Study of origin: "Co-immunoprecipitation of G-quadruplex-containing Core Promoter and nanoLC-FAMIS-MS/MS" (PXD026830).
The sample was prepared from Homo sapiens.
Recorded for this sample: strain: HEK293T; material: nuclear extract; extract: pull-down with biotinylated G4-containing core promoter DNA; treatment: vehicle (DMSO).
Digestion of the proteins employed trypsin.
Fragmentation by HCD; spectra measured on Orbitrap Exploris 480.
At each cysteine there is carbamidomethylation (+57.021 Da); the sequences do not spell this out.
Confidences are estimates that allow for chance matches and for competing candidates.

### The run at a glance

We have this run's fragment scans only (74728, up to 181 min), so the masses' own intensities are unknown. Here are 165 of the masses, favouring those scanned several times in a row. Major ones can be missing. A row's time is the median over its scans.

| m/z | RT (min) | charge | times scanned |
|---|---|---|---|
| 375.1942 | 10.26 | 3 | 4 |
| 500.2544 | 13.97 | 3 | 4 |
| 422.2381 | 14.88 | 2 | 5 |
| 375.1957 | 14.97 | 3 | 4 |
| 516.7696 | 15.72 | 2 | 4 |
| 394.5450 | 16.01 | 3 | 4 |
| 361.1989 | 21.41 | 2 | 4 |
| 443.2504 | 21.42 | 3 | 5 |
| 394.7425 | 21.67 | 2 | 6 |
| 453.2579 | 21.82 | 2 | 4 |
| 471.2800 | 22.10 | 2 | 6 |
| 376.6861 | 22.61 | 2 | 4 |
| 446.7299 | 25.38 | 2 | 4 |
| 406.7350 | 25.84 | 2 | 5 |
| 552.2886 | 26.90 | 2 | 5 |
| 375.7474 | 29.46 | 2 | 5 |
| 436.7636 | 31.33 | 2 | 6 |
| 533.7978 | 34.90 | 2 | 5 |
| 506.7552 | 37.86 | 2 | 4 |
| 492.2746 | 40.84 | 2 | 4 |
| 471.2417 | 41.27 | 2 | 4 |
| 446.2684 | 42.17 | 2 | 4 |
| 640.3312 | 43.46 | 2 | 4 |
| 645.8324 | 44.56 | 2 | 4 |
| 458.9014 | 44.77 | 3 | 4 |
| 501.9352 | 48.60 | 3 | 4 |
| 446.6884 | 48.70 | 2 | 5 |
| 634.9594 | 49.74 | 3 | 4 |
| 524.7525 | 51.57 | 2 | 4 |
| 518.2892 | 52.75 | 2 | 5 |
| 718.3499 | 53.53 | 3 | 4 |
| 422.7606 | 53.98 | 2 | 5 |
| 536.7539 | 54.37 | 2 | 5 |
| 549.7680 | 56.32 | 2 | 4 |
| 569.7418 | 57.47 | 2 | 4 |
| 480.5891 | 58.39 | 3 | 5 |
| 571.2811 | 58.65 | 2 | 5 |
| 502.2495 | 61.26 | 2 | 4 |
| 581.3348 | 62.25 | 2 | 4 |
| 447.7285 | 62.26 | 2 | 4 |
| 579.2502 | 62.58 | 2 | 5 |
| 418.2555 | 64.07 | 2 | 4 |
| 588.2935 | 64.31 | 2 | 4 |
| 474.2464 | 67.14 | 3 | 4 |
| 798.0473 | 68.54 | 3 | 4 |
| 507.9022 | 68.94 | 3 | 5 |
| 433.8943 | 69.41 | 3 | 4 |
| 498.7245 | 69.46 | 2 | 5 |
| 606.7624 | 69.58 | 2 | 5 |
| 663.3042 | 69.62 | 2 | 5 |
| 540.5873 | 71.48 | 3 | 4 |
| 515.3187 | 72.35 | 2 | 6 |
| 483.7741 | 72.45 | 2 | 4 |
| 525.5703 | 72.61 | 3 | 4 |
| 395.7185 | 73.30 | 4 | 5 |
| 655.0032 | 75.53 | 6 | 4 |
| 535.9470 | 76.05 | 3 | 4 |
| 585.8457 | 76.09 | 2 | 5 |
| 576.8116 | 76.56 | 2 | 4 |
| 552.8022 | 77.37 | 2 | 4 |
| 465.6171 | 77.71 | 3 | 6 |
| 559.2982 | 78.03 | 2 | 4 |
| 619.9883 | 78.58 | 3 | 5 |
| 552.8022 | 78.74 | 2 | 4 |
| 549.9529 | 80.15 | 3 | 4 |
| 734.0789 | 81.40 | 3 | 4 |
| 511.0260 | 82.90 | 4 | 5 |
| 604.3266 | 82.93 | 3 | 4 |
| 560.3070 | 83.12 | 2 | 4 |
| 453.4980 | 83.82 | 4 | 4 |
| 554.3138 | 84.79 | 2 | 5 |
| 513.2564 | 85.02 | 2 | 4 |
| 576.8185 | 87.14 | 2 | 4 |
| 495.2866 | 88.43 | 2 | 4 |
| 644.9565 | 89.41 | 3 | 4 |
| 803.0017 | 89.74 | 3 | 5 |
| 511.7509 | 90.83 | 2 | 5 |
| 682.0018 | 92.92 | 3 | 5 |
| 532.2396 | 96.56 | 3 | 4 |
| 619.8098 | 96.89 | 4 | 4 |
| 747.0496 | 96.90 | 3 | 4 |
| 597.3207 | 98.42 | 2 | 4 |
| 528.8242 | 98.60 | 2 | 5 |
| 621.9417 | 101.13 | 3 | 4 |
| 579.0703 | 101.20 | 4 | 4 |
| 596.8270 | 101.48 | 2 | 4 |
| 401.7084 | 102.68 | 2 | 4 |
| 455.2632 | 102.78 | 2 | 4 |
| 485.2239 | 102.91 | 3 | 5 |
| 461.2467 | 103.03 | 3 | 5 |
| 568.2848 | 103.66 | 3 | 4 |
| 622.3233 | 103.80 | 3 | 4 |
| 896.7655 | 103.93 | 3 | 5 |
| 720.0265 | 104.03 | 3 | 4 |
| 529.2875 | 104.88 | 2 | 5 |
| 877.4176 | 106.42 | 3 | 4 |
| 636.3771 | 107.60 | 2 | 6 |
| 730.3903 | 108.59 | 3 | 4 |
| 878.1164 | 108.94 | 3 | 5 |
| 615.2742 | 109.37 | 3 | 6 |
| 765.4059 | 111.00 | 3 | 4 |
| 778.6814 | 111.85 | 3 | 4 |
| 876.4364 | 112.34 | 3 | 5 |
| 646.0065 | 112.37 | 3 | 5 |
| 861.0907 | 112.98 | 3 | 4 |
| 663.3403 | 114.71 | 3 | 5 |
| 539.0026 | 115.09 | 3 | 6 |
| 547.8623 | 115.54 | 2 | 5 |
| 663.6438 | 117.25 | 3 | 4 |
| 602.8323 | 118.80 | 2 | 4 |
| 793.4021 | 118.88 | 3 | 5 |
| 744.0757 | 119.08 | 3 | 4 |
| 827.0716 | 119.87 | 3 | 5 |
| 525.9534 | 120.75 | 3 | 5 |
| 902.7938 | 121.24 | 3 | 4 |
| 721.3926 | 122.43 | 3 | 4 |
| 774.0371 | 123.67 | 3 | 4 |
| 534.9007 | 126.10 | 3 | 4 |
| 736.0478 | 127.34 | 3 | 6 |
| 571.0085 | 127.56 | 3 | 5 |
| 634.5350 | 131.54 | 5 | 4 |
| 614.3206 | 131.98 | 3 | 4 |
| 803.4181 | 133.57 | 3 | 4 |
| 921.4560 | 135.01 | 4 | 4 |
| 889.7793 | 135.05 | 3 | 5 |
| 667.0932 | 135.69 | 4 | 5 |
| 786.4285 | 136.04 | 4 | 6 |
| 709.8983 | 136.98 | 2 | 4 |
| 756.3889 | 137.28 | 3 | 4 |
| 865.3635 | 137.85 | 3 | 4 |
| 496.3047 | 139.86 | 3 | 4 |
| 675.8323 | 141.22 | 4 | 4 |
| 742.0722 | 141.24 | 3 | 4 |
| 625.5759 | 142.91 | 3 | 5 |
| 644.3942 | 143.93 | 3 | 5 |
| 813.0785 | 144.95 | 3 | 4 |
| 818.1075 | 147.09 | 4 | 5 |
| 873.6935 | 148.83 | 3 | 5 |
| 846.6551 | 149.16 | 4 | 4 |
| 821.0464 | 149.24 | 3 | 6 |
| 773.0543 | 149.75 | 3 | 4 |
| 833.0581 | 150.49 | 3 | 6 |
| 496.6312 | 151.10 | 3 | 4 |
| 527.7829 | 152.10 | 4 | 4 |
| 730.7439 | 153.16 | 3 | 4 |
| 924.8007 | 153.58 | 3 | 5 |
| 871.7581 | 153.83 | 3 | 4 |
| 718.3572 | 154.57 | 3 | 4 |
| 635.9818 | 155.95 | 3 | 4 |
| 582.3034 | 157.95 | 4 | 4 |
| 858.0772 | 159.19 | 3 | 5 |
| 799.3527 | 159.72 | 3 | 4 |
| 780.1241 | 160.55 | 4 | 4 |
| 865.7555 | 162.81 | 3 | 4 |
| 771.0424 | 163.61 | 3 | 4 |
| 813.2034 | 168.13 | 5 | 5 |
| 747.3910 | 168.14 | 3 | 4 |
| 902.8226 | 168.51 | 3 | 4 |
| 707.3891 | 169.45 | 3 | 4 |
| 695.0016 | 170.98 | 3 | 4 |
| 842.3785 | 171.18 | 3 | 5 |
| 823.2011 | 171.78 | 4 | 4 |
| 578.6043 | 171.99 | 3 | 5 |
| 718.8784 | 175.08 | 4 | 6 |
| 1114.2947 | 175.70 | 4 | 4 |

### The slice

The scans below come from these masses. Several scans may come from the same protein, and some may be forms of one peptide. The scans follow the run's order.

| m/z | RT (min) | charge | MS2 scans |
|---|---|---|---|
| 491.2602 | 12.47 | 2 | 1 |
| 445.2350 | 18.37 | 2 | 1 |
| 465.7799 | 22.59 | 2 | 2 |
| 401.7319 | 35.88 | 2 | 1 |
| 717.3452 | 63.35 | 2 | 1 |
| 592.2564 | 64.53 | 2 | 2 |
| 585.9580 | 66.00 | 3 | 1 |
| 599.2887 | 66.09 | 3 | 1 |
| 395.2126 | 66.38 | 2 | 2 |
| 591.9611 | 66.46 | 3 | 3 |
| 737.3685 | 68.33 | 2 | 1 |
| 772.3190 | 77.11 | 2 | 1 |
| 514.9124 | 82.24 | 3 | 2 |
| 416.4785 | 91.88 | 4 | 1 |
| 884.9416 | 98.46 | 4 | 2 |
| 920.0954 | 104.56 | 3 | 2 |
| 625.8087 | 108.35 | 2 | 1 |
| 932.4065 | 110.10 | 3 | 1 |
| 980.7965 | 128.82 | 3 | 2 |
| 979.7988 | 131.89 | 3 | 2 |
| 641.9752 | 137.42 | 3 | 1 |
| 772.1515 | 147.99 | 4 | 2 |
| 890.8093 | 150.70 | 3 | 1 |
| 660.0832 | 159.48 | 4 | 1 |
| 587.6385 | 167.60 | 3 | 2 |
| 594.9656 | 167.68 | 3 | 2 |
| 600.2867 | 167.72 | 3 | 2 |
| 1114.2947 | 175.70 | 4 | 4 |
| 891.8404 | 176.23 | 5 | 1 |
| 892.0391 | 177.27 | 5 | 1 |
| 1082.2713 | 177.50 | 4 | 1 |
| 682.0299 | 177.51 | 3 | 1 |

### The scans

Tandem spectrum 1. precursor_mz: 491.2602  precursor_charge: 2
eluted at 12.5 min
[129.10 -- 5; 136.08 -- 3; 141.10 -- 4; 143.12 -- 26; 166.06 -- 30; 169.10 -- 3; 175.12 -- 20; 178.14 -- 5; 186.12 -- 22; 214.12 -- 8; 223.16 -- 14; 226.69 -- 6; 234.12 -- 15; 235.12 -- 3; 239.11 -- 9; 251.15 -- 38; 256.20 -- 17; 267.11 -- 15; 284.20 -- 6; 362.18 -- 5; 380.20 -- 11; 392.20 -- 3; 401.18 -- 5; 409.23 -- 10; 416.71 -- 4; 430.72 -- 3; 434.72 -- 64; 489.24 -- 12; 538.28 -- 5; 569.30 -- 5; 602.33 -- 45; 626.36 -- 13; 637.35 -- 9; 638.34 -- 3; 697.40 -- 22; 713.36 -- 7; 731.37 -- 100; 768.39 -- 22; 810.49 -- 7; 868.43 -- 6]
Annotated peaks: {"175.12": "y1", "223.16": "a2", "239.11": "internal HE-CO", "251.15": "b2", "267.11": "internal HE", "362.18": "b3-H2O", "380.20": "b3", "401.18": "y3-NH3", "434.72": "y7^2+", "489.24": "y4", "602.33": "y5", "713.36": "y6-H2O", "731.37": "y6", "868.43": "y7"}
Proposed sequence: IHELANER
Confidence in the match: 99%
From: DNA topoisomerase 2-beta (TOP2B, Q02880)

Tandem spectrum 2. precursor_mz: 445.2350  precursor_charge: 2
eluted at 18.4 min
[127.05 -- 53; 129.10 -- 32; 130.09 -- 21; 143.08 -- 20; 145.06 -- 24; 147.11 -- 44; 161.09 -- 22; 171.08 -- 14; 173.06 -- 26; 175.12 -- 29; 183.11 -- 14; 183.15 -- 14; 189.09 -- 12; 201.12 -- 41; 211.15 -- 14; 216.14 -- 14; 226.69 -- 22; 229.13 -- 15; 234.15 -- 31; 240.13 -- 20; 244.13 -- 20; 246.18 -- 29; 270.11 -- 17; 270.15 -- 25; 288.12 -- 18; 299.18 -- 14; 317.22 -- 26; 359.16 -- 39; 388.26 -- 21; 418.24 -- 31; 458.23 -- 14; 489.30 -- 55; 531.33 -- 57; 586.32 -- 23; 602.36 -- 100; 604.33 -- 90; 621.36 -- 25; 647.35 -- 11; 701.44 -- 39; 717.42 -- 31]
Annotated peaks: {"129.10": "y1-H2O", "130.09": "y1-NH3", "145.06": "a2", "147.11": "y1", "173.06": "b2", "244.13": "internal TAA", "246.18": "y2", "270.11": "internal DTA-H2O", "288.12": "internal DTA", "317.22": "y3", "359.16": "internal DTAA", "388.26": "y4", "489.30": "y5", "586.32": "y6-H2O", "604.33": "y6", "717.42": "y7"}
Proposed sequence: GDLDTAAVK
Confidence in the match: 99%
From: DNA topoisomerase 2-beta (TOP2B, Q02880)

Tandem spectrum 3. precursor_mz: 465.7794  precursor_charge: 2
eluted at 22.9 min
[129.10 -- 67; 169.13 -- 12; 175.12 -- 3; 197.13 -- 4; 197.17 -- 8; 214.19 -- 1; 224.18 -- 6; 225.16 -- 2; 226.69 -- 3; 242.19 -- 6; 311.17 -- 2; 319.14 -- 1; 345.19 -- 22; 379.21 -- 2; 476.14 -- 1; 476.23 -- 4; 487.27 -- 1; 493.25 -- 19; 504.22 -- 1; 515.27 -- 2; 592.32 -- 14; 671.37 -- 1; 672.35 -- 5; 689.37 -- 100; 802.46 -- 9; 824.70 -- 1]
Annotated peaks: {"169.13": "internal PV-CO", "175.12": "y1", "197.13": "internal PV", "214.19": "a2", "224.18": "b2-H2O", "225.16": "b2-NH3", "242.19": "b2", "311.17": "internal PVN", "319.14": "internal NGF", "345.19": "y6^2+", "379.21": "y3", "476.23": "y4-NH3", "493.25": "y4", "515.27": "internal PVNGF", "592.32": "y5", "672.35": "y6-NH3", "689.37": "y6", "802.46": "y7"}
Proposed sequence: KLPVNGFR
Confidence in the match: 99%
From: DNA topoisomerase 2-beta (TOP2B, Q02880)

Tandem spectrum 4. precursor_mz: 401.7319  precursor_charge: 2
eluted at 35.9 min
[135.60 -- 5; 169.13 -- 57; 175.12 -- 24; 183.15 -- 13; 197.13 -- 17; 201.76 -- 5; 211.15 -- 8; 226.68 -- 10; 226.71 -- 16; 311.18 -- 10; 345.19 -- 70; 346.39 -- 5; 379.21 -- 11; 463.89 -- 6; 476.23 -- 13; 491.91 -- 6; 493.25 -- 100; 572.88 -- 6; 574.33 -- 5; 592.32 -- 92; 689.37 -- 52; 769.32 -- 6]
Against scan 3, the neutral mass is about 128.10 Da lighter. The peaks in common include that scan's y1, y3, y4, y5, y6 and y6^2+.
Annotated peaks: {"169.13": "internal PV-CO", "175.12": "y1", "183.15": "a2", "197.13": "internal PV", "211.15": "b2", "345.19": "y6^2+", "379.21": "y3", "476.23": "y4-NH3", "493.25": "y4", "592.32": "y5", "689.37": "y6"}
Proposed sequence: LPVNGFR
Confidence in the match: 99%
From: DNA topoisomerase 2-beta (TOP2B, Q02880)

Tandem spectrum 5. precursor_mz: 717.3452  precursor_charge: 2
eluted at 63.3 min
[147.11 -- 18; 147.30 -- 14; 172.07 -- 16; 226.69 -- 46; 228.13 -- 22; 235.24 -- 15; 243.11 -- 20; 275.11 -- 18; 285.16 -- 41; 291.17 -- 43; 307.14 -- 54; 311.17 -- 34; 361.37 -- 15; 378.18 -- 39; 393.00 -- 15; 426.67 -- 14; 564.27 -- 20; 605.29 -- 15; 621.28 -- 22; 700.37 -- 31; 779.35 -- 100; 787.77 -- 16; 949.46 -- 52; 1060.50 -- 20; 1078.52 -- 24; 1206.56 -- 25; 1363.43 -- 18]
Annotated peaks: {"147.11": "y1", "172.07": "internal NG", "228.13": "b2", "243.11": "internal NGA", "285.16": "b3", "307.14": "y2", "378.18": "y3", "621.28": "y5", "779.35": "y7", "949.46": "y9", "1060.50": "y10-H2O", "1206.56": "y12"}
Proposed sequence: INGAEGIGTGWACK
Confidence in the match: 99%
From: DNA topoisomerase 2-beta (TOP2B, Q02880)

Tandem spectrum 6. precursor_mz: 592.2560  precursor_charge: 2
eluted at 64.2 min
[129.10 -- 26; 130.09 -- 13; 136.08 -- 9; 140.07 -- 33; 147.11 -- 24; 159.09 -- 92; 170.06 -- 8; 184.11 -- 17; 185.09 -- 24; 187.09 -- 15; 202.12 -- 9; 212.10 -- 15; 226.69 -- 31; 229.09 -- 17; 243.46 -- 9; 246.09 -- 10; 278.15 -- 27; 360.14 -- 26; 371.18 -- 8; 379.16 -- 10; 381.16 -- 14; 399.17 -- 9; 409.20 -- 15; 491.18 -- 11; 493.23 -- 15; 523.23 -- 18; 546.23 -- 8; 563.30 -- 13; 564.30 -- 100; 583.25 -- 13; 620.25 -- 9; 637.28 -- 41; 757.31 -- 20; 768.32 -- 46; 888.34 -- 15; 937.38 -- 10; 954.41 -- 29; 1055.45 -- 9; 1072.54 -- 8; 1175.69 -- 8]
Annotated peaks: {"129.10": "y1-H2O", "130.09": "y1-NH3", "147.11": "y1", "159.09": "immonium W", "202.12": "a2", "212.10": "b2-H2O", "229.09": "internal NN", "246.09": "internal MN", "278.15": "y2", "360.14": "internal MNN", "399.17": "b3-NH3", "409.20": "y3", "491.18": "internal MNNM", "523.23": "y4", "583.25": "precursor-H2O^2+", "620.25": "y5-NH3", "637.28": "y5", "757.31": "b6-H2O", "768.32": "y6", "888.34": "b7-H2O", "937.38": "y7-NH3", "954.41": "y7", "1055.45": "y8"}
Proposed sequence: QTWMNNMMK
Confidence in the match: 99%
From: DNA topoisomerase 2-beta (TOP2B, Q02880)

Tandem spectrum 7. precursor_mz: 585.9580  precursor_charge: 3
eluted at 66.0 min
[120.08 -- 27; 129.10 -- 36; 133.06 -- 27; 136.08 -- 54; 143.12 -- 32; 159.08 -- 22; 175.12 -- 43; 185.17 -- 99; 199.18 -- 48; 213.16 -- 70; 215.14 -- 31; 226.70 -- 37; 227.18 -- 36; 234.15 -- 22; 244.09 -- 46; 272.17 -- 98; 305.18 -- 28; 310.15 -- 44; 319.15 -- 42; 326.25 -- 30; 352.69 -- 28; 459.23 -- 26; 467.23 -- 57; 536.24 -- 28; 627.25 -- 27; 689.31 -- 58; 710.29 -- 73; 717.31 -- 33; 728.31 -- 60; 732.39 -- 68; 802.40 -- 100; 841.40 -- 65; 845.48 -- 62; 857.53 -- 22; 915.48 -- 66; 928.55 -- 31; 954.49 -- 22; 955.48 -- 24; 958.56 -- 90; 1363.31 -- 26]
Annotated peaks: {"129.10": "y1-H2O", "305.18": "y3", "459.23": "y5", "467.23": "b4", "627.25": "b5", "689.31": "y7", "710.29": "b6-H2O", "728.31": "b6", "802.40": "y8", "841.40": "b7", "915.48": "y9", "954.49": "b8"}
Proposed sequence: HSLECTLILTEGD[Dehydrated]SAK
Confidence in the match: 75%
Alternatives: HSLECTLILT[Dehydrated]EGDSAK (prob. 5%)
From: DNA topoisomerase 2-beta (TOP2B, Q02880), if the peptide is right

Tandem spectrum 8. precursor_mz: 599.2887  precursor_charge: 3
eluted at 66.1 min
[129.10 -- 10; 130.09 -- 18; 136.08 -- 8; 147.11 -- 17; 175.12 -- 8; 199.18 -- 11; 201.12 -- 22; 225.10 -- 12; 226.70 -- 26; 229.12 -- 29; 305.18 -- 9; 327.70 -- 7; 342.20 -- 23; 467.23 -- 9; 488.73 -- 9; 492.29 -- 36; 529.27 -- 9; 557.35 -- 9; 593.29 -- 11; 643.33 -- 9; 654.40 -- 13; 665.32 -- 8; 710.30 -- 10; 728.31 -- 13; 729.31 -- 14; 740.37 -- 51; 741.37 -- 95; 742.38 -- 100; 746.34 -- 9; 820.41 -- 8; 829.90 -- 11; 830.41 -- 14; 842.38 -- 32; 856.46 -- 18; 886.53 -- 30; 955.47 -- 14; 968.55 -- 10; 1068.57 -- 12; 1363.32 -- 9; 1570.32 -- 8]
Annotated peaks: {"129.10": "y1-H2O", "130.09": "y1-NH3", "147.11": "y1", "201.12": "y2-NH3", "225.10": "b2", "305.18": "y3", "467.23": "b4", "593.29": "precursor-H2O^3+", "665.32": "y12^2+", "710.30": "b6-H2O", "728.31": "b6", "729.31": "y7", "746.34": "b13^2+", "829.90": "y15^2+", "830.41": "y15^2+ isotope", "842.38": "y8", "955.47": "y9", "1068.57": "y10"}
Proposed sequence: HSLECTLILTEGDSAK plus a sodium ion in place of a proton (+21.982 Da), site not determined
Confidence in the match: 90%
From: DNA topoisomerase 2-beta (TOP2B, Q02880)

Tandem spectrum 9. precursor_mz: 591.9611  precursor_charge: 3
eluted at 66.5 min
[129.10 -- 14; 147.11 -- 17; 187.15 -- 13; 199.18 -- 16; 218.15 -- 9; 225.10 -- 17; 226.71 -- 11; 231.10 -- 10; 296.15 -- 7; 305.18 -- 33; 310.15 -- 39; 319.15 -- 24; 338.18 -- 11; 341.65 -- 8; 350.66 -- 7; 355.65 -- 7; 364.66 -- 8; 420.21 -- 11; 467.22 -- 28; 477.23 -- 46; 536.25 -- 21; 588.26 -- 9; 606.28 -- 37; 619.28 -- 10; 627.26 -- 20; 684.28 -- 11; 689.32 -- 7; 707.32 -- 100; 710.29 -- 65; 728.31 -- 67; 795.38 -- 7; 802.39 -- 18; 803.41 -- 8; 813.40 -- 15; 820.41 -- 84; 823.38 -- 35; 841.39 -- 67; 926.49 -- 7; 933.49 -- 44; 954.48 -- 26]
Relative to scan 8, the neutral mass is about 21.98 Da lighter. Shared peaks include scan 8's b2, b4, b6, y1 and y3. Shifted by that mass: that scan's y7 to 707.32, y8 to 820.41, y9 to 933.49.
Annotated peaks: {"129.10": "y1-H2O", "147.11": "y1", "218.15": "y2", "225.10": "b2", "231.10": "internal TE", "305.18": "y3", "338.18": "b3", "355.65": "b6-H2O^2+", "364.66": "b6^2+", "420.21": "y4", "467.22": "b4", "477.23": "y5", "588.26": "y6-H2O", "606.28": "y6", "627.26": "b5", "707.32": "y7", "710.29": "b6-H2O", "728.31": "b6", "813.40": "a7", "820.41": "y8", "823.38": "b7-H2O", "841.39": "b7", "933.49": "y9", "954.48": "b8"}
Proposed sequence: HSLECTLILTEGDSAK
Confidence in the match: 99%
From: DNA topoisomerase 2-beta (TOP2B, Q02880)

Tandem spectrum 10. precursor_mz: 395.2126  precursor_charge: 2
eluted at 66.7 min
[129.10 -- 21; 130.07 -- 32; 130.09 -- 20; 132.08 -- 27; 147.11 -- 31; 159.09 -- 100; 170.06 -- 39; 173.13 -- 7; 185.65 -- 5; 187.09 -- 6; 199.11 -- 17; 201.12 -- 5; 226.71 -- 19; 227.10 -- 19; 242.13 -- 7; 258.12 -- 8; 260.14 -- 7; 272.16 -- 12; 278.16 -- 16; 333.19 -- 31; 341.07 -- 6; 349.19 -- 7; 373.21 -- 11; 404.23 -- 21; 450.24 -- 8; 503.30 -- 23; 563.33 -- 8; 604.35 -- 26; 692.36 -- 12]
Annotated peaks: {"129.10": "y1-H2O", "130.09": "y1-NH3", "147.11": "y1", "199.11": "a2", "227.10": "b2", "260.14": "y2-H2O", "278.16": "y2", "349.19": "y3", "450.24": "y4", "563.33": "y5", "692.36": "y6"}
Proposed sequence: PEITAMK
Confidence in the match: 99%
From: DNA topoisomerase 2-beta (TOP2B, Q02880)

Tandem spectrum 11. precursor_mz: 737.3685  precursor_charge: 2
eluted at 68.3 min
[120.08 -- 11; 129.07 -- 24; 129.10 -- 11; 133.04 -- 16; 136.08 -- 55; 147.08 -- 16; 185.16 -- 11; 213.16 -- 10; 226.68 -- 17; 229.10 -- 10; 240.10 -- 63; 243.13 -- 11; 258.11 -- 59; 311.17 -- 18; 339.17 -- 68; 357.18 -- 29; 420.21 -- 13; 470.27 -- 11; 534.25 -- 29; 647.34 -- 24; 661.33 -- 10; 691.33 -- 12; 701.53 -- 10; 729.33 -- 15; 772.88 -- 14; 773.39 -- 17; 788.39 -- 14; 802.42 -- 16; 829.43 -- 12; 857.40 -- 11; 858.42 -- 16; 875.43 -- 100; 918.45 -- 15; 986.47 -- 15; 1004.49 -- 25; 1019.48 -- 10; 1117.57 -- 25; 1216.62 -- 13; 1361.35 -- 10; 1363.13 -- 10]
Annotated peaks: {"129.10": "y1-H2O", "185.16": "internal VL-CO", "213.16": "internal VL", "229.10": "internal PM", "240.10": "b2-H2O", "243.13": "internal LE", "258.11": "b2", "339.17": "b3-H2O", "357.18": "b3", "420.21": "y4", "470.27": "b4", "534.25": "y5", "647.34": "y6", "858.42": "y8-NH3", "875.43": "y8", "986.47": "y9-H2O", "1004.49": "y9", "1117.57": "y10", "1216.62": "y11"}
Proposed sequence: EQVLEPMLNGTDK
Confidence in the match: 99%
From: DNA topoisomerase 2-beta (TOP2B, Q02880)

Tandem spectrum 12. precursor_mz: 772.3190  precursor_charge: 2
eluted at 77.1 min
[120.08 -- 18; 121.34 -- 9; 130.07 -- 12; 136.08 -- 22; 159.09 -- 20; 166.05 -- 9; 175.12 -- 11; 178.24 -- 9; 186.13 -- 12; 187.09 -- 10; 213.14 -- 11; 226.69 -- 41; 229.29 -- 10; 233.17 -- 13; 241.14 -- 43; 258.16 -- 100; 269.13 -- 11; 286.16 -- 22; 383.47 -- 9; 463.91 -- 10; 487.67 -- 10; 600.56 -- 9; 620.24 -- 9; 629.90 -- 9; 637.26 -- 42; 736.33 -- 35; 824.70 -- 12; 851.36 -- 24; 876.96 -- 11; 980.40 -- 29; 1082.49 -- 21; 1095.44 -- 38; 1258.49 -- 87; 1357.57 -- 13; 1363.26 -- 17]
Annotated peaks: {"136.08": "immonium Y", "159.09": "immonium W", "175.12": "y1", "258.16": "a2", "286.16": "b2", "620.24": "y5-NH3", "637.26": "y5", "736.33": "y6", "851.36": "y7", "980.40": "y8", "1095.44": "b9", "1258.49": "y10", "1357.57": "y11"}
Proposed sequence: WVYDEDVGMNCR
Confidence in the match: 99%
From: DNA topoisomerase 2-beta (TOP2B, Q02880)

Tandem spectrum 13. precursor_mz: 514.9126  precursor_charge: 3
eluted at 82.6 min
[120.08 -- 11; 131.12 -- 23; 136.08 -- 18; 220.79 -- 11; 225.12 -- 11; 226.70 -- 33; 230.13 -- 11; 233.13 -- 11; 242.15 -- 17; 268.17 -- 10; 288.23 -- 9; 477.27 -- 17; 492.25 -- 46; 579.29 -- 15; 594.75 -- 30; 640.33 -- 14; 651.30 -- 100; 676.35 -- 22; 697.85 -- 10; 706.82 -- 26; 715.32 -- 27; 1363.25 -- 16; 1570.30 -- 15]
Annotated peaks: {"136.08": "immonium Y", "225.12": "b2-NH3", "242.15": "b2", "492.25": "y4", "579.29": "y5", "594.75": "y10^2+", "651.30": "y11^2+", "676.35": "y6", "706.82": "y12-NH3^2+", "715.32": "y12^2+"}
Proposed sequence: LQLEETMPSPYGR, carrying a sodium ion in place of a proton (+21.982 Da) at an undetermined site
Confidence in the match: 90%
From: DNA topoisomerase 2-beta (TOP2B, Q02880)

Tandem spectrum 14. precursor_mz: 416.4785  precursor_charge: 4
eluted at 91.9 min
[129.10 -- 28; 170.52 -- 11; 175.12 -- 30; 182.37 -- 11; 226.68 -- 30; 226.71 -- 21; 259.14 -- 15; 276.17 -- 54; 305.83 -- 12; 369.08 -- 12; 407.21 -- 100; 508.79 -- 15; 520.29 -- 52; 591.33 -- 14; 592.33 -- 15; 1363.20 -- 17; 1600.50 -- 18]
Annotated peaks: {"175.12": "y1", "259.14": "y2-NH3", "276.17": "y2", "407.21": "y3", "520.29": "y4", "591.33": "y5"}
Proposed sequence: MEKLDKDIVALMTR
Confidence in the match: 90%
From: DNA topoisomerase 2-beta (TOP2B, Q02880)

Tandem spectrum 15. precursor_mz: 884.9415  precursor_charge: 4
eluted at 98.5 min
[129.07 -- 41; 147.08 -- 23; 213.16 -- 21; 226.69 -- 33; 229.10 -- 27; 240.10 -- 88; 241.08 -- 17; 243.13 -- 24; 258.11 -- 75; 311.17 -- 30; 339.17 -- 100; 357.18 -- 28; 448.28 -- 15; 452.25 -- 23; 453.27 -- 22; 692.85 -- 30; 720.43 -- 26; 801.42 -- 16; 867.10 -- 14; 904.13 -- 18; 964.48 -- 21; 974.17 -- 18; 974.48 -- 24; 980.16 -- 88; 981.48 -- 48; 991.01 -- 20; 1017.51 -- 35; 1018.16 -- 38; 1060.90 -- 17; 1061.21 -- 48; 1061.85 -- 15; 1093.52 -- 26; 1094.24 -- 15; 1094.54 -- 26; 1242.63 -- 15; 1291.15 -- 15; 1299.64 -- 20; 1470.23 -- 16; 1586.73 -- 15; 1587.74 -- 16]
Annotated peaks: {"213.16": "internal VL", "229.10": "internal PM", "240.10": "b2-H2O", "241.08": "b2-NH3", "243.13": "internal LE", "258.11": "b2", "339.17": "b3-H2O", "357.18": "b3", "448.28": "y4", "452.25": "b4-H2O", "692.85": "y11^2+", "801.42": "y7", "904.13": "y24^3+", "964.48": "y8", "980.16": "y26^3+", "991.01": "y17^2+", "1093.52": "y9", "1094.54": "b10-NH3", "1586.73": "y13"}
Proposed sequence: EQVLEPMLNGTDKTPALISDYKEYHTDTTVK
Confidence in the match: 90%
From: DNA topoisomerase 2-beta (TOP2B, Q02880)

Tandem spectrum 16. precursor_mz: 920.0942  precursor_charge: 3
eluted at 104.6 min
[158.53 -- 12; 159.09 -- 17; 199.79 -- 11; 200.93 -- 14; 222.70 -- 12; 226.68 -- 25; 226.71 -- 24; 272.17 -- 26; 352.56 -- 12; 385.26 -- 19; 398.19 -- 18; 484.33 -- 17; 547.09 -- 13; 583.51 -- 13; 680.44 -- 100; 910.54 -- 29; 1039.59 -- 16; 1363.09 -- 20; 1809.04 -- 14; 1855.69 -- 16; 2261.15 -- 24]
Annotated peaks: {"159.09": "immonium W", "272.17": "y2", "385.26": "y3", "398.19": "b3", "484.33": "y4", "680.44": "y6", "910.54": "y8", "1039.59": "y9"}
Proposed sequence: NPWSDDESKSESDLEETEPVVIPR
Confidence in the match: 90%
From: DNA topoisomerase 2-beta (TOP2B, Q02880)

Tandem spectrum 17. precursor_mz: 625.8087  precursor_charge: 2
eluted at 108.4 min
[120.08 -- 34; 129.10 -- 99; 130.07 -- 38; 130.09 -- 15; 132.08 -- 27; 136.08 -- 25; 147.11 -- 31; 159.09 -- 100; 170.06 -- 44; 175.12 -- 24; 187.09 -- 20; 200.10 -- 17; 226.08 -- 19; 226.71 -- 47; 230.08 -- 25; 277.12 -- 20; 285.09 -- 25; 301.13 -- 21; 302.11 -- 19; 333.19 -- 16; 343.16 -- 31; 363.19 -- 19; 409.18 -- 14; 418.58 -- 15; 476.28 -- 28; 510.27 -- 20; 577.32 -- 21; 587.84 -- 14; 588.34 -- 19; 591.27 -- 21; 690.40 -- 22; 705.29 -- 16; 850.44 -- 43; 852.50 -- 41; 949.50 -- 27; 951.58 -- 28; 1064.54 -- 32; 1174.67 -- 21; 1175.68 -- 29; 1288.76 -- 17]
Annotated peaks: {"129.10": "y1-H2O", "130.09": "y1-NH3", "147.11": "y1", "159.09": "immonium W", "302.11": "b2", "363.19": "y3", "476.28": "y4", "577.32": "y5", "690.40": "y6", "850.44": "y7", "949.50": "y8", "1064.54": "y9"}
Proposed sequence: WDVCLTLSEK
Confidence in the match: 99%
From: DNA topoisomerase 2-beta (TOP2B, Q02880)

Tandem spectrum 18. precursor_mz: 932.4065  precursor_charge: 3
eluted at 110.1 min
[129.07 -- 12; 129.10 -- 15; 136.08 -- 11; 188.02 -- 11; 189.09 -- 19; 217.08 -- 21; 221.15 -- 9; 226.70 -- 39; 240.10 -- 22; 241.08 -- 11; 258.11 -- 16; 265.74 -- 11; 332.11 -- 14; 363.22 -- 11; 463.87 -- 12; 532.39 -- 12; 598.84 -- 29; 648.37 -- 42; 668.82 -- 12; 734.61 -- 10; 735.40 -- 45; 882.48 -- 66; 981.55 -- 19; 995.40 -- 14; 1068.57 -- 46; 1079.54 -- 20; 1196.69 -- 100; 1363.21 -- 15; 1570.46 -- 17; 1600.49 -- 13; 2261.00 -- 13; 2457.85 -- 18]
Annotated peaks: {"129.10": "y1-H2O", "189.09": "a2", "217.08": "b2", "332.11": "b3", "648.37": "y6", "735.40": "y7", "882.48": "y8", "981.55": "y9", "995.40": "b9", "1068.57": "y10"}
Proposed sequence: SEDDSAKFDSNEEDSASVFSPSFGLK
Confidence in the match: 90%
From: DNA topoisomerase 2-beta (TOP2B, Q02880)

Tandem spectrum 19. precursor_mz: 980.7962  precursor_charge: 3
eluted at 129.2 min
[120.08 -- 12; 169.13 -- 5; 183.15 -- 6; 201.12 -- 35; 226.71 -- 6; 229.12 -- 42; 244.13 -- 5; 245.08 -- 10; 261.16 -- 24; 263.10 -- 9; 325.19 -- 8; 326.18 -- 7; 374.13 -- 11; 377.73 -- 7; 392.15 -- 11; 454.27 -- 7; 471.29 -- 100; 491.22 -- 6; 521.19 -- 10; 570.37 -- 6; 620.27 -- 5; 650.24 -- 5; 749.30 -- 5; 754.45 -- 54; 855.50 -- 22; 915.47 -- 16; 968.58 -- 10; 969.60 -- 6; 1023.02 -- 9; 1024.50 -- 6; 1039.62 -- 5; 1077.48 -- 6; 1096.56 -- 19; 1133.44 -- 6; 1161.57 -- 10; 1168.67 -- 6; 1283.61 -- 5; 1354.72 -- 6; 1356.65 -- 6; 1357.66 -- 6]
Annotated peaks: {"120.08": "immonium F", "201.12": "a2", "229.12": "b2", "244.13": "y2-NH3", "245.08": "internal DE", "261.16": "y2", "263.10": "internal FD", "325.19": "internal PIN", "377.73": "y7^2+", "392.15": "internal EFD", "454.27": "y4-NH3", "471.29": "y4", "491.22": "b4", "521.19": "internal EFDE", "570.37": "y5", "620.27": "b5", "749.30": "b6", "754.45": "y7", "855.50": "y8", "915.47": "y18^2+", "968.58": "y9", "1023.02": "y21^2+", "1039.62": "y10", "1096.56": "y22^2+", "1168.67": "y11", "1356.65": "y26^2+"}
Proposed sequence: VEFDEEFSGAPVEGAGEEALTPSVPINK with a sodium ion in place of a proton (+21.982 Da); the site is not settled
Confidence in the match: 90%
From: DNA topoisomerase 2-beta (TOP2B, Q02880)

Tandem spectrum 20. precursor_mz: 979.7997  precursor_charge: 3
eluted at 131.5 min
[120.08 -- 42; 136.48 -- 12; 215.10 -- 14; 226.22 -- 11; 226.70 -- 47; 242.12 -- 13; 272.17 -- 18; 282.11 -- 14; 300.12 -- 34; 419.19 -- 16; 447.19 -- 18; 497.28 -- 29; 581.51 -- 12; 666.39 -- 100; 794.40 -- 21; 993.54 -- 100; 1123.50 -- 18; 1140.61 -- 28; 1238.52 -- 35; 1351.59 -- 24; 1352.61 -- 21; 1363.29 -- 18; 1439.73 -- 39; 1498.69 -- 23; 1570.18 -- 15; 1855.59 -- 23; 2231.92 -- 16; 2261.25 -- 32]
Annotated peaks: {"120.08": "immonium F", "215.10": "internal DV", "272.17": "y2", "282.11": "internal PSD-H2O", "300.12": "internal PSD", "447.19": "internal FPSD", "497.28": "y9^2+", "666.39": "y6", "993.54": "y9", "1123.50": "b10", "1140.61": "y10", "1238.52": "b11", "1351.59": "b12", "1439.73": "y13", "1498.69": "b13"}
Proposed sequence: KTSFDQDSDVDIFPSDFPTEPPSLPR
Confidence in the match: 90%
From: DNA topoisomerase 2-beta (TOP2B, Q02880)

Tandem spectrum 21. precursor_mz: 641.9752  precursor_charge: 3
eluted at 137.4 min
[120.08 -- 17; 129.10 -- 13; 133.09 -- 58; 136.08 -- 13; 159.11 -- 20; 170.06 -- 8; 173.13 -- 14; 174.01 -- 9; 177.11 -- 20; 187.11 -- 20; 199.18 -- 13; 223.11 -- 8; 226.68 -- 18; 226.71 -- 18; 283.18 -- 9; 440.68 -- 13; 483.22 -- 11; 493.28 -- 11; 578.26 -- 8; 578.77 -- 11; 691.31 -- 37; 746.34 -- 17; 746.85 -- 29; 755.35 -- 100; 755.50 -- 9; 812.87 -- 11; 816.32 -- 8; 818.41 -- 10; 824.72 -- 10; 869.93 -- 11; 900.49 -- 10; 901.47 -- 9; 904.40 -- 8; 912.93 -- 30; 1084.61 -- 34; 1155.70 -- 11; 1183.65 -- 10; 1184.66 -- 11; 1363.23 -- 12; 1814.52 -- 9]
Annotated peaks: {"129.10": "y1-H2O", "159.11": "a2", "187.11": "b2", "746.34": "y13-H2O^2+", "746.85": "y13-NH3^2+", "755.35": "y13^2+", "812.87": "y14^2+", "818.41": "y7", "912.93": "y16^2+"}
Proposed sequence: VSIDPESNIISIWNNGK + a calcium ion in place of two protons (+37.947 Da) (site open)
Confidence in the match: 40%
From: DNA topoisomerase 2-beta (TOP2B, Q02880), if the peptide is right

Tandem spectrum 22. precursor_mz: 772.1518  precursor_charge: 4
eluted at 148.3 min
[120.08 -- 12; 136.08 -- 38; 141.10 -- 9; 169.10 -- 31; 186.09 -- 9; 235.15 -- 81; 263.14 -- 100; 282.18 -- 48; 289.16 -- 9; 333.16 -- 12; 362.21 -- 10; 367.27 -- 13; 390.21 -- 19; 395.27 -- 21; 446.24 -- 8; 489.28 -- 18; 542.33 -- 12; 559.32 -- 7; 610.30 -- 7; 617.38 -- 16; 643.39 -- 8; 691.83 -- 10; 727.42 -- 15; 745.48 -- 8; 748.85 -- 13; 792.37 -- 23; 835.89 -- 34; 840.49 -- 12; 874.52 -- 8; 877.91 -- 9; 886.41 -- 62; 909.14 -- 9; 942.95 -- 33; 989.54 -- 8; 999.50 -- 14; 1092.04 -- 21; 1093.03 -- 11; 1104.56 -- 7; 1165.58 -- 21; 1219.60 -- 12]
Annotated peaks: {"120.08": "immonium F", "136.08": "immonium Y", "141.10": "internal PA-CO", "169.10": "internal PA", "186.09": "internal GQ", "235.15": "a2", "263.14": "b2", "282.18": "internal PAL", "289.16": "y3", "333.16": "internal FGQ", "362.21": "b3", "390.21": "y4", "395.27": "internal PALI", "446.24": "internal IFGQ", "489.28": "y5", "542.33": "internal PALIF", "610.30": "y11^2+", "617.38": "y6", "643.39": "b6", "691.83": "y12^2+", "745.48": "y7", "748.85": "y13^2+", "792.37": "y14^2+", "835.89": "y15^2+", "874.52": "y8", "877.91": "y16-NH3^2+", "886.41": "y16^2+", "942.95": "y17^2+", "989.54": "y9", "999.50": "y18^2+", "1092.04": "y20^2+", "1104.56": "y10", "1165.58": "y21^2+", "1219.60": "y11"}
Proposed sequence: VYVPALIFGQLLTSSNYDDDEKKVTGGR
Confidence in the match: 99%
From: DNA topoisomerase 2-beta (TOP2B, Q02880)

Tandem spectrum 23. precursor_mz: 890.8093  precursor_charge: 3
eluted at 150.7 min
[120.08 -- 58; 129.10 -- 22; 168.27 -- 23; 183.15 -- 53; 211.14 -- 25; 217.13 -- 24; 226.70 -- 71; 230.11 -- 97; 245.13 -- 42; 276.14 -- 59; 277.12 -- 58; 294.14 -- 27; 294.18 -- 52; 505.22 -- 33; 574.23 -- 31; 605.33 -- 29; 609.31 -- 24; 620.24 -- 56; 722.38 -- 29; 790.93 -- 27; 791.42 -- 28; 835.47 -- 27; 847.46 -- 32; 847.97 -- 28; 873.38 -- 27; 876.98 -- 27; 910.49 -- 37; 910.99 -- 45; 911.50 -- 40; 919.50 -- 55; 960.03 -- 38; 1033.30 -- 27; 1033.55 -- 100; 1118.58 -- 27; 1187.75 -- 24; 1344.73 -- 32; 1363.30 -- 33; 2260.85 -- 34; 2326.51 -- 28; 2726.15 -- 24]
Annotated peaks: {"120.08": "immonium F", "183.15": "internal PL-CO", "211.14": "internal PL", "230.11": "b2", "276.14": "y2-H2O", "277.12": "y2-NH3", "294.14": "y2", "605.33": "y5", "609.31": "b5", "722.38": "b6", "790.93": "b13^2+", "835.47": "b7", "847.46": "b14^2+", "910.49": "b16-H2O^2+", "910.99": "b16-NH3^2+", "919.50": "b16^2+", "960.03": "b17-H2O^2+", "1033.55": "b18^2+"}
Proposed sequence: TQLEHILLRPDTYIGSVEPLTQF
Confidence in the match: 90%
From: DNA topoisomerase 2-beta (TOP2B, Q02880)

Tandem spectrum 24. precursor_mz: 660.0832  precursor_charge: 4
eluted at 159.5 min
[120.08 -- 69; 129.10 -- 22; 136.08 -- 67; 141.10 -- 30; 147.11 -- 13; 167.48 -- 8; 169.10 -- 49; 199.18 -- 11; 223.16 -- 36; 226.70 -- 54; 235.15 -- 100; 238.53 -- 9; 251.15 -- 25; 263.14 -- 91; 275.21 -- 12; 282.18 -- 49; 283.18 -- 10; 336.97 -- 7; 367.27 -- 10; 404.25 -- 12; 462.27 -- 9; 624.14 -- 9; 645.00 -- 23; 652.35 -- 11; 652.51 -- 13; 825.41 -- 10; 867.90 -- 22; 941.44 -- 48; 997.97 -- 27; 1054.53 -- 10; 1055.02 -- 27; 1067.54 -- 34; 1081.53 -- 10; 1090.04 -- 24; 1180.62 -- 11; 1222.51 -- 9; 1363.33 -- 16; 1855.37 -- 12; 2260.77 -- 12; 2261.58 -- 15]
Annotated peaks: {"120.08": "immonium F", "129.10": "y1-H2O", "136.08": "immonium Y", "141.10": "internal PA-CO", "147.11": "y1", "169.10": "internal PA", "235.15": "a2", "263.14": "b2", "275.21": "y2", "282.18": "internal PAL", "404.25": "y3", "867.90": "y15^2+", "941.44": "y16^2+", "997.97": "y17^2+", "1054.53": "y18^2+", "1081.53": "y19-NH3^2+", "1090.04": "y19^2+", "1222.51": "y10"}
Proposed sequence: VYVPALIFGQLLTSSNYDDDEKK plus a sodium ion in place of a proton (+21.982 Da), site not determined
Confidence in the match: 40%
From: DNA topoisomerase 2-beta (TOP2B, Q02880), if the peptide is right

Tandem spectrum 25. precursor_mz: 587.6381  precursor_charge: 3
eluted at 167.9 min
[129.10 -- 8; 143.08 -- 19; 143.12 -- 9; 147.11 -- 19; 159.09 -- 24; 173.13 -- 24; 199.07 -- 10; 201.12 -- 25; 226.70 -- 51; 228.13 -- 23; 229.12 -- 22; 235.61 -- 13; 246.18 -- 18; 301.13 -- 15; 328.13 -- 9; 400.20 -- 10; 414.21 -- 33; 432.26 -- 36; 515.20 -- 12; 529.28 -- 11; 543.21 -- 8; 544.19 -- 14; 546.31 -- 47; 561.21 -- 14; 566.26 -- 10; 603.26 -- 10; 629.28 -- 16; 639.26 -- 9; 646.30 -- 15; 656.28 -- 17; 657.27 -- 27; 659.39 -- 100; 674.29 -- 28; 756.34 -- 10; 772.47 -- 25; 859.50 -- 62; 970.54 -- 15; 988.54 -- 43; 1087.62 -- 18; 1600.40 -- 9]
Annotated peaks: {"129.10": "y1-H2O", "143.08": "b2", "147.11": "y1", "159.09": "immonium W", "173.13": "internal SI-CO", "201.12": "internal SI", "228.13": "internal LN", "229.12": "internal VE", "246.18": "y2", "301.13": "internal NW", "400.20": "internal NWV", "414.21": "internal LNW", "432.26": "y3", "529.28": "y4-NH3", "543.21": "b6-H2O", "544.19": "b6-NH3", "546.31": "y4", "561.21": "b6", "646.30": "a7", "656.28": "b7-H2O", "657.27": "b7-NH3", "659.39": "y5", "674.29": "b7", "756.34": "b8-NH3", "772.47": "y6", "859.50": "y7", "970.54": "y8-H2O", "988.54": "y8", "1087.62": "y9"}
Proposed sequence: AASNCGIVESILNWVK
Confidence in the match: 99%
From: DNA topoisomerase 2-beta (TOP2B, Q02880)

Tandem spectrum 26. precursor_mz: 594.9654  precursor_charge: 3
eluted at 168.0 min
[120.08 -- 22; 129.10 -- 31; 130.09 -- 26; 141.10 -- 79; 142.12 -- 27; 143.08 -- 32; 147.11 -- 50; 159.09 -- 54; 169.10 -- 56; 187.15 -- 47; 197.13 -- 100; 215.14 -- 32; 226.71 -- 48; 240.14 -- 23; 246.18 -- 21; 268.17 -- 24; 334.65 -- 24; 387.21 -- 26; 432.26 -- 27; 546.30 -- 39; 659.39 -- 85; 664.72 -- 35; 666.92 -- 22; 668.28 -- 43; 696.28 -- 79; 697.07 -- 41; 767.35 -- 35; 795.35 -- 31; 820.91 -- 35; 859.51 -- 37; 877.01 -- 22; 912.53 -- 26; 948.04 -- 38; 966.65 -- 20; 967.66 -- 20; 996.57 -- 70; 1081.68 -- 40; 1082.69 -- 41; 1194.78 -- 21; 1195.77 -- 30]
Annotated peaks: nothing assigned
Proposed sequence: no peptide assigned

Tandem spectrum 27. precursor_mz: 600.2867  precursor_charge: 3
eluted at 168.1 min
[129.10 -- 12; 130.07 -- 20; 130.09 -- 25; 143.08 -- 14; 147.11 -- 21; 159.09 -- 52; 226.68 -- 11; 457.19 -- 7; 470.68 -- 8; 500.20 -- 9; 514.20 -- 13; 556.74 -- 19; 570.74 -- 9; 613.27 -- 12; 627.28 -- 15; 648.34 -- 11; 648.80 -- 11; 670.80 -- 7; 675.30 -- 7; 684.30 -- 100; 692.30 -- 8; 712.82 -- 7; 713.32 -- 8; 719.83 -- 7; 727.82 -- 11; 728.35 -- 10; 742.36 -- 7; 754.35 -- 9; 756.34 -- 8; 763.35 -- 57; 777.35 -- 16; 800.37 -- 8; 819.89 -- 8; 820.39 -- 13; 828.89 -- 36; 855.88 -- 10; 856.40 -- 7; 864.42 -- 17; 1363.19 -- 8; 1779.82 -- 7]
Annotated peaks: {"129.10": "y1-H2O", "130.09": "y1-NH3", "143.08": "b2", "147.11": "y1", "159.09": "immonium W", "648.34": "y11^2+", "719.83": "y12-NH3^2+", "728.35": "y12^2+", "756.34": "b8-NH3", "819.89": "y14-H2O^2+", "820.39": "y14-NH3^2+", "828.89": "y14^2+", "864.42": "y15^2+"}
Proposed sequence: AASNCGIVESILNWVK and a calcium ion in place of two protons (+37.947 Da), position not fixed by the fragments
Confidence in the match: 40%
From: DNA topoisomerase 2-beta (TOP2B, Q02880), if the peptide is right

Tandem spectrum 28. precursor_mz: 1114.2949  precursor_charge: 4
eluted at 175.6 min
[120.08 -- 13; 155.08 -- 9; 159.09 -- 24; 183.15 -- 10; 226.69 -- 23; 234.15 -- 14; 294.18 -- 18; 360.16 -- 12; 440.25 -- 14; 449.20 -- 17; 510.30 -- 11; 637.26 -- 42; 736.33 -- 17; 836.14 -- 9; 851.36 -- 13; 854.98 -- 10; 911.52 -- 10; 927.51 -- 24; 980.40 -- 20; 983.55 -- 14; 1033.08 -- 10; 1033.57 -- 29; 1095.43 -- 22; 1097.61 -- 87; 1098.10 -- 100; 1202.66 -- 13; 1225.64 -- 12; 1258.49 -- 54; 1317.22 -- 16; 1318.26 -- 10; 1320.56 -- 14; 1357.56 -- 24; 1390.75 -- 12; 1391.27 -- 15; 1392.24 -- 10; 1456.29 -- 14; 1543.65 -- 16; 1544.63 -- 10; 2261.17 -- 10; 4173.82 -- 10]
Compared with scan 12, the neutral mass is about 2910.53 Da heavier. The peaks in common include scan 12's y5, y6, y7, y8, y10 and y11.
Annotated peaks: {"120.08": "immonium F", "159.09": "immonium W", "360.16": "y6-NH3^2+", "440.25": "internal PLTQ", "449.20": "y3", "637.26": "y5", "736.33": "y6", "851.36": "y7", "854.98": "b14^2+", "911.52": "b15^2+", "927.51": "b24^3+", "980.40": "y8", "983.55": "b17^2+", "1033.08": "b18^2+", "1095.43": "y9", "1097.61": "b19^2+", "1202.66": "b21^2+", "1258.49": "y10", "1317.22": "b23^2+", "1357.56": "y11", "1390.75": "b24^2+", "1456.29": "b25^2+", "1543.65": "y12"}
Proposed sequence: KTQLEHILLRPDTYIGSVEPLTQFMWVYDEDVGMNCR
Confidence in the match: 90%
From: DNA topoisomerase 2-beta (TOP2B, Q02880)

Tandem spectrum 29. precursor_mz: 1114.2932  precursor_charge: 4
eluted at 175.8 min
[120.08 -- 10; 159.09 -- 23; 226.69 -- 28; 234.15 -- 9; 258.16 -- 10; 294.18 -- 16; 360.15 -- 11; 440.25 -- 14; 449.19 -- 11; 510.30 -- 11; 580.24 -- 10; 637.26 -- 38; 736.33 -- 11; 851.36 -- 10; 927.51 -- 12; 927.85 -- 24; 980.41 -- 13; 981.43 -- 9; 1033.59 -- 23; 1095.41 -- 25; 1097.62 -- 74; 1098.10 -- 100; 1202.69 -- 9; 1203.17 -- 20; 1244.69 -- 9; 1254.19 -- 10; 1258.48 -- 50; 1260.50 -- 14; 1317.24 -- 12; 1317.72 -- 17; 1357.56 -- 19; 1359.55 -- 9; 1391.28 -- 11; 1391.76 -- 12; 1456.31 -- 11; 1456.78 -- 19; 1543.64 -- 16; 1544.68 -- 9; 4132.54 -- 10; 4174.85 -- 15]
Same precursor as scan 28 and at about the same time. Recurring here: that scan's y5, y6, y7, y8, y9, y10, y11 and y12.
Annotated peaks: {"120.08": "immonium F", "159.09": "immonium W", "360.15": "y6-NH3^2+", "440.25": "internal PLTQ", "449.19": "y3", "580.24": "y4", "637.26": "y5", "736.33": "y6", "851.36": "y7", "927.51": "b24^3+", "927.85": "b24^3+ isotope", "980.41": "y8", "1095.41": "y9", "1097.62": "b19^2+", "1202.69": "b21^2+", "1244.69": "b22-NH3^2+", "1258.48": "y10", "1317.24": "b23^2+", "1357.56": "y11", "1456.31": "b25^2+", "1543.64": "y12"}
Proposed sequence: KTQLEHILLRPDTYIGSVEPLTQFMWVYDEDVGMNCR
Confidence in the match: 90%
From: DNA topoisomerase 2-beta (TOP2B, Q02880)

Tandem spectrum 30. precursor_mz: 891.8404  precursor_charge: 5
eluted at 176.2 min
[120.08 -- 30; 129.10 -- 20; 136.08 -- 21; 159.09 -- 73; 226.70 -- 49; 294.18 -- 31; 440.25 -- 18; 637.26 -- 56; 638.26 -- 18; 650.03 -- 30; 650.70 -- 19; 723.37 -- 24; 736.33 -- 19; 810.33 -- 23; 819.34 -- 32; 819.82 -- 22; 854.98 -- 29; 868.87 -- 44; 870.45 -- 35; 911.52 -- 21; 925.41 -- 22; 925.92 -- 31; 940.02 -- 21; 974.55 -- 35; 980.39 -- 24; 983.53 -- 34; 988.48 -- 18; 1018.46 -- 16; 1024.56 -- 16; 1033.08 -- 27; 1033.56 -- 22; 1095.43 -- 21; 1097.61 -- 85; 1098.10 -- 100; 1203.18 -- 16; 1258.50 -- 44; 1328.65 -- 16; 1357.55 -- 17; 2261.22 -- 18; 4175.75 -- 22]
Annotated peaks: {"120.08": "immonium F", "136.08": "immonium Y", "159.09": "immonium W", "637.26": "y5", "736.33": "y6", "854.98": "b14^2+", "911.52": "b15^2+", "940.02": "b16^2+", "974.55": "b17-H2O^2+", "980.39": "y8", "983.53": "b17^2+", "1024.56": "b18-NH3^2+", "1033.08": "b18^2+", "1095.43": "y9", "1097.61": "b19^2+", "1258.50": "y10", "1328.65": "y33^3+", "1357.55": "y11"}
Proposed sequence: KTQLEHILLRPDTYIGSVEPLTQFMWVYDEDVGMNCR as its M+1 isotope
Confidence in the match: 90%
From: DNA topoisomerase 2-beta (TOP2B, Q02880)

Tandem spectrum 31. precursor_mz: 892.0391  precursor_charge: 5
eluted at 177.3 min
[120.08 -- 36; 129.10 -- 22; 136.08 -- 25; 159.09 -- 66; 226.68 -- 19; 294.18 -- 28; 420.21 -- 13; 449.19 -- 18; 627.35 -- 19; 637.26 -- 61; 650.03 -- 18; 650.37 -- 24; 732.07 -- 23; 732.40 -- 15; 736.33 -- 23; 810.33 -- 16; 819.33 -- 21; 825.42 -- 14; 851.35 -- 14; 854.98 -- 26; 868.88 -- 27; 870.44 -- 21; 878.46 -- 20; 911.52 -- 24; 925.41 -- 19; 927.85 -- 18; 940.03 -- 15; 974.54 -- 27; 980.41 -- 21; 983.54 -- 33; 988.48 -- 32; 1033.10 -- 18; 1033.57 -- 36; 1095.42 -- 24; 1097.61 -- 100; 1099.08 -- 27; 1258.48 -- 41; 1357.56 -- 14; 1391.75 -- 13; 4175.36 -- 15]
Annotated peaks: {"120.08": "immonium F", "136.08": "immonium Y", "159.09": "immonium W", "449.19": "y3", "637.26": "y5", "732.07": "b19^3+", "736.33": "y6", "851.35": "y7", "854.98": "b14^2+", "911.52": "b15^2+", "940.03": "b16^2+", "974.54": "b17-H2O^2+", "980.41": "y8", "983.54": "b17^2+", "1033.10": "b18^2+", "1095.42": "y9", "1097.61": "b19^2+", "1258.48": "y10", "1357.56": "y11"}
Proposed sequence: KTQLEHILLRPDTYIGSVEPLTQFMWVYDEDVGMNCR as its M+2 isotope
Confidence in the match: 90%
From: DNA topoisomerase 2-beta (TOP2B, Q02880)

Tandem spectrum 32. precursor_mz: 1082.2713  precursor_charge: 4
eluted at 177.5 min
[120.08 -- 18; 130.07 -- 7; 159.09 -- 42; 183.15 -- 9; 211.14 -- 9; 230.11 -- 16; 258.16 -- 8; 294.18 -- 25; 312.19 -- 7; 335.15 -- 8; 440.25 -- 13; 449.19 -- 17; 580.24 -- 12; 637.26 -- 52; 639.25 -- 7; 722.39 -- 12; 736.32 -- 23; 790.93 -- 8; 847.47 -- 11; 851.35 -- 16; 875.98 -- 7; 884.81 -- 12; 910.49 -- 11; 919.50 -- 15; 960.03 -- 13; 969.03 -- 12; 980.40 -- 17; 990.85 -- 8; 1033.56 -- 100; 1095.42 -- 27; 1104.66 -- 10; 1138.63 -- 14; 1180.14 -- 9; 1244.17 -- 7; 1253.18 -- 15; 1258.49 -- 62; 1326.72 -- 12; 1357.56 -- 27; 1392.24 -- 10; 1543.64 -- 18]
Compared with scan 29, this peptide measures about 128.09 Da lighter. Recurring here: scan 29's y5, y6, y7, y8, y9, y10, y11 and y12. Moved by the same mass, divided by the ion's charge: that scan's b19^2+ to 1033.56 (b18^2+ here), b21^2+ to 1138.63 (b20^2+ here), b23^2+ to 1253.18 (b22^2+ here), b24^3+ to 884.81 (b23^3+ here), b25^2+ to 1392.24 (b24^2+ here).
Annotated peaks: {"120.08": "immonium F", "159.09": "immonium W", "183.15": "internal PL-CO", "211.14": "internal PL", "230.11": "b2", "294.18": "internal PLT-H2O", "312.19": "internal PLT", "335.15": "y2", "440.25": "internal PLTQ", "449.19": "y3", "580.24": "y4", "637.26": "y5", "722.39": "b6", "736.32": "y6", "790.93": "b13^2+", "847.47": "b14^2+", "851.35": "y7", "875.98": "b15^2+", "884.81": "b23^3+", "910.49": "b16-H2O^2+", "919.50": "b16^2+", "960.03": "b17-H2O^2+", "969.03": "b17^2+", "980.40": "y8", "1033.56": "b18^2+", "1095.42": "y9", "1104.66": "b9", "1138.63": "b20^2+", "1180.14": "b21-H2O^2+", "1244.17": "b22-H2O^2+", "1253.18": "b22^2+", "1258.49": "y10", "1326.72": "b23^2+", "1357.56": "y11", "1392.24": "b24^2+", "1543.64": "y12"}
Proposed sequence: TQLEHILLRPDTYIGSVEPLTQFMWVYDEDVGMNCR
Confidence in the match: 99%
From: DNA topoisomerase 2-beta (TOP2B, Q02880)

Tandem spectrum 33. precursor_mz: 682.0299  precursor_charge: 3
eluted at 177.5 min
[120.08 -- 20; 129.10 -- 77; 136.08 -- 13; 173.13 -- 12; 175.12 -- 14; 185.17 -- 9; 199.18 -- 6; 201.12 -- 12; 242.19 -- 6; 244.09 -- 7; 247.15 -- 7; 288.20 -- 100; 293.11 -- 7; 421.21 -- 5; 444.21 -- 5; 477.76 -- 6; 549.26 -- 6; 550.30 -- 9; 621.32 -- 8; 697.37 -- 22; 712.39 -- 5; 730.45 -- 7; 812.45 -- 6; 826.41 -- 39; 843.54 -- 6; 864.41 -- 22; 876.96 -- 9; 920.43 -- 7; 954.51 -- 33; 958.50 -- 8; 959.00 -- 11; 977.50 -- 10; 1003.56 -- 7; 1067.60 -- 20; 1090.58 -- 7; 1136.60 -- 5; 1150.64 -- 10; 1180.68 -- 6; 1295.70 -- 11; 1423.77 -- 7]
Annotated peaks: {"120.08": "immonium F", "136.08": "immonium Y", "173.13": "internal TV-CO", "175.12": "y1", "201.12": "internal TV", "242.19": "internal LK", "244.09": "internal QD", "288.20": "y2", "293.11": "internal YE", "421.21": "b3", "444.21": "internal TVQD", "477.76": "y7^2+", "550.30": "y4", "621.32": "b5", "697.37": "y5", "712.39": "y11^2+", "812.45": "y13^2+", "826.41": "y6", "864.41": "b7", "876.96": "y14^2+", "954.51": "y7", "958.50": "y15^2+", "959.00": "y15^2+ isotope", "977.50": "b8", "1067.60": "y8", "1090.58": "b9", "1180.68": "y9", "1295.70": "y10", "1423.77": "y11"}
Proposed sequence: KYETVQDILKEFFDLR
Confidence in the match: 99%
From: DNA topoisomerase 2-beta (TOP2B, Q02880)

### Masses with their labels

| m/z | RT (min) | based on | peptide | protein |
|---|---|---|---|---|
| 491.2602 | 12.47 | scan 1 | IHELANER | TOP2B |
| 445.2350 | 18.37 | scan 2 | GDLDTAAVK | TOP2B |
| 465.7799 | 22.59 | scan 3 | KLPVNGFR | TOP2B |
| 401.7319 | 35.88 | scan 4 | LPVNGFR | TOP2B |
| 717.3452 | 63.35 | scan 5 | INGAEGIGTGWACK | TOP2B |
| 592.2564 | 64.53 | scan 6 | QTWMNNMMK | TOP2B |
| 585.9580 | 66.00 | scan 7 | HSLECTLILTEGD[Dehydrated]SAK (uncertain) | TOP2B, if the peptide is right |
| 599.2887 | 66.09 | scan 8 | HSLECTLILTEGDSAK with a sodium ion in place of a proton (+21.982 Da) (unlocalised) | TOP2B |
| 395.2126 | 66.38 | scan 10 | PEITAMK | TOP2B |
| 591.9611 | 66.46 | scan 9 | HSLECTLILTEGDSAK | TOP2B |
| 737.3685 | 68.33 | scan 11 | EQVLEPMLNGTDK | TOP2B |
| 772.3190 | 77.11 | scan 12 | WVYDEDVGMNCR | TOP2B |
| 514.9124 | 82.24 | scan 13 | LQLEETMPSPYGR with a sodium ion in place of a proton (+21.982 Da); the site is not settled | TOP2B |
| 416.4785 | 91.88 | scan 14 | MEKLDKDIVALMTR | TOP2B |
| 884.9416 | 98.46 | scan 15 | EQVLEPMLNGTDKTPALISDYKEYHTDTTVK | TOP2B |
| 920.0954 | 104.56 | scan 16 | NPWSDDESKSESDLEETEPVVIPR | TOP2B |
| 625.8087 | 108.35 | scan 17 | WDVCLTLSEK | TOP2B |
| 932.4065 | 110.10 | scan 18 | SEDDSAKFDSNEEDSASVFSPSFGLK | TOP2B |
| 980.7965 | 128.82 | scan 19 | VEFDEEFSGAPVEGAGEEALTPSVPINK + a sodium ion in place of a proton (+21.982 Da) (site open) | TOP2B |
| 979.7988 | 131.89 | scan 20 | KTSFDQDSDVDIFPSDFPTEPPSLPR | TOP2B |
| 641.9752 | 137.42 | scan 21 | VSIDPESNIISIWNNGK and a calcium ion in place of two protons (+37.947 Da), position not fixed by the fragments (only a guess) | TOP2B, if the peptide is right |
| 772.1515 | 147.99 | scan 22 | VYVPALIFGQLLTSSNYDDDEKKVTGGR | TOP2B |
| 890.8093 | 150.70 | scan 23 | TQLEHILLRPDTYIGSVEPLTQF | TOP2B |
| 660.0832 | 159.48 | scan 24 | VYVPALIFGQLLTSSNYDDDEKK with a sodium ion in place of a proton (+21.982 Da); the site is not settled (only a guess) | TOP2B, if the peptide is right |
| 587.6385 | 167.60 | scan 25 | AASNCGIVESILNWVK | TOP2B |
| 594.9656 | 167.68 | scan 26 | unknown | - |
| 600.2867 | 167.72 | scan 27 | AASNCGIVESILNWVK and a calcium ion in place of two protons (+37.947 Da), position not fixed by the fragments (only a guess) | TOP2B, if the peptide is right |
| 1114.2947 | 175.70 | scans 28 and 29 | KTQLEHILLRPDTYIGSVEPLTQFMWVYDEDVGMNCR | TOP2B |
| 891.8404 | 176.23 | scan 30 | KTQLEHILLRPDTYIGSVEPLTQFMWVYDEDVGMNCR as its M+1 isotope | TOP2B |
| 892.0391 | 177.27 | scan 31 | KTQLEHILLRPDTYIGSVEPLTQFMWVYDEDVGMNCR as its M+2 isotope | TOP2B |
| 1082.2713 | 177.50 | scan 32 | TQLEHILLRPDTYIGSVEPLTQFMWVYDEDVGMNCR | TOP2B |
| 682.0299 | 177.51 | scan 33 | KYETVQDILKEFFDLR | TOP2B |

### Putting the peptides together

- Scans 1, 2, 3, 4, 5, 6, 8, 9, 10, 11, 12, 13, 14, 15, 16, 17, 18, 19, 20, 22, 23, 25, 28, 29, 30, 31, 32 and 33: 24 peptides of DNA topoisomerase 2-beta (TOP2B, Q02880). These scans cover residues 58-94, 156-183, 213-221, 249-262, 282-289, 310-327, 422-437, 472-487, 871-884, 958-988, 1032-1047, 1228-1240, 1244-1250, 1263-1299, 1333-1356, 1457-1482 and 1574-1599 of its 1626 residues. Scans 7, 21, 24 and 27 may belong here too.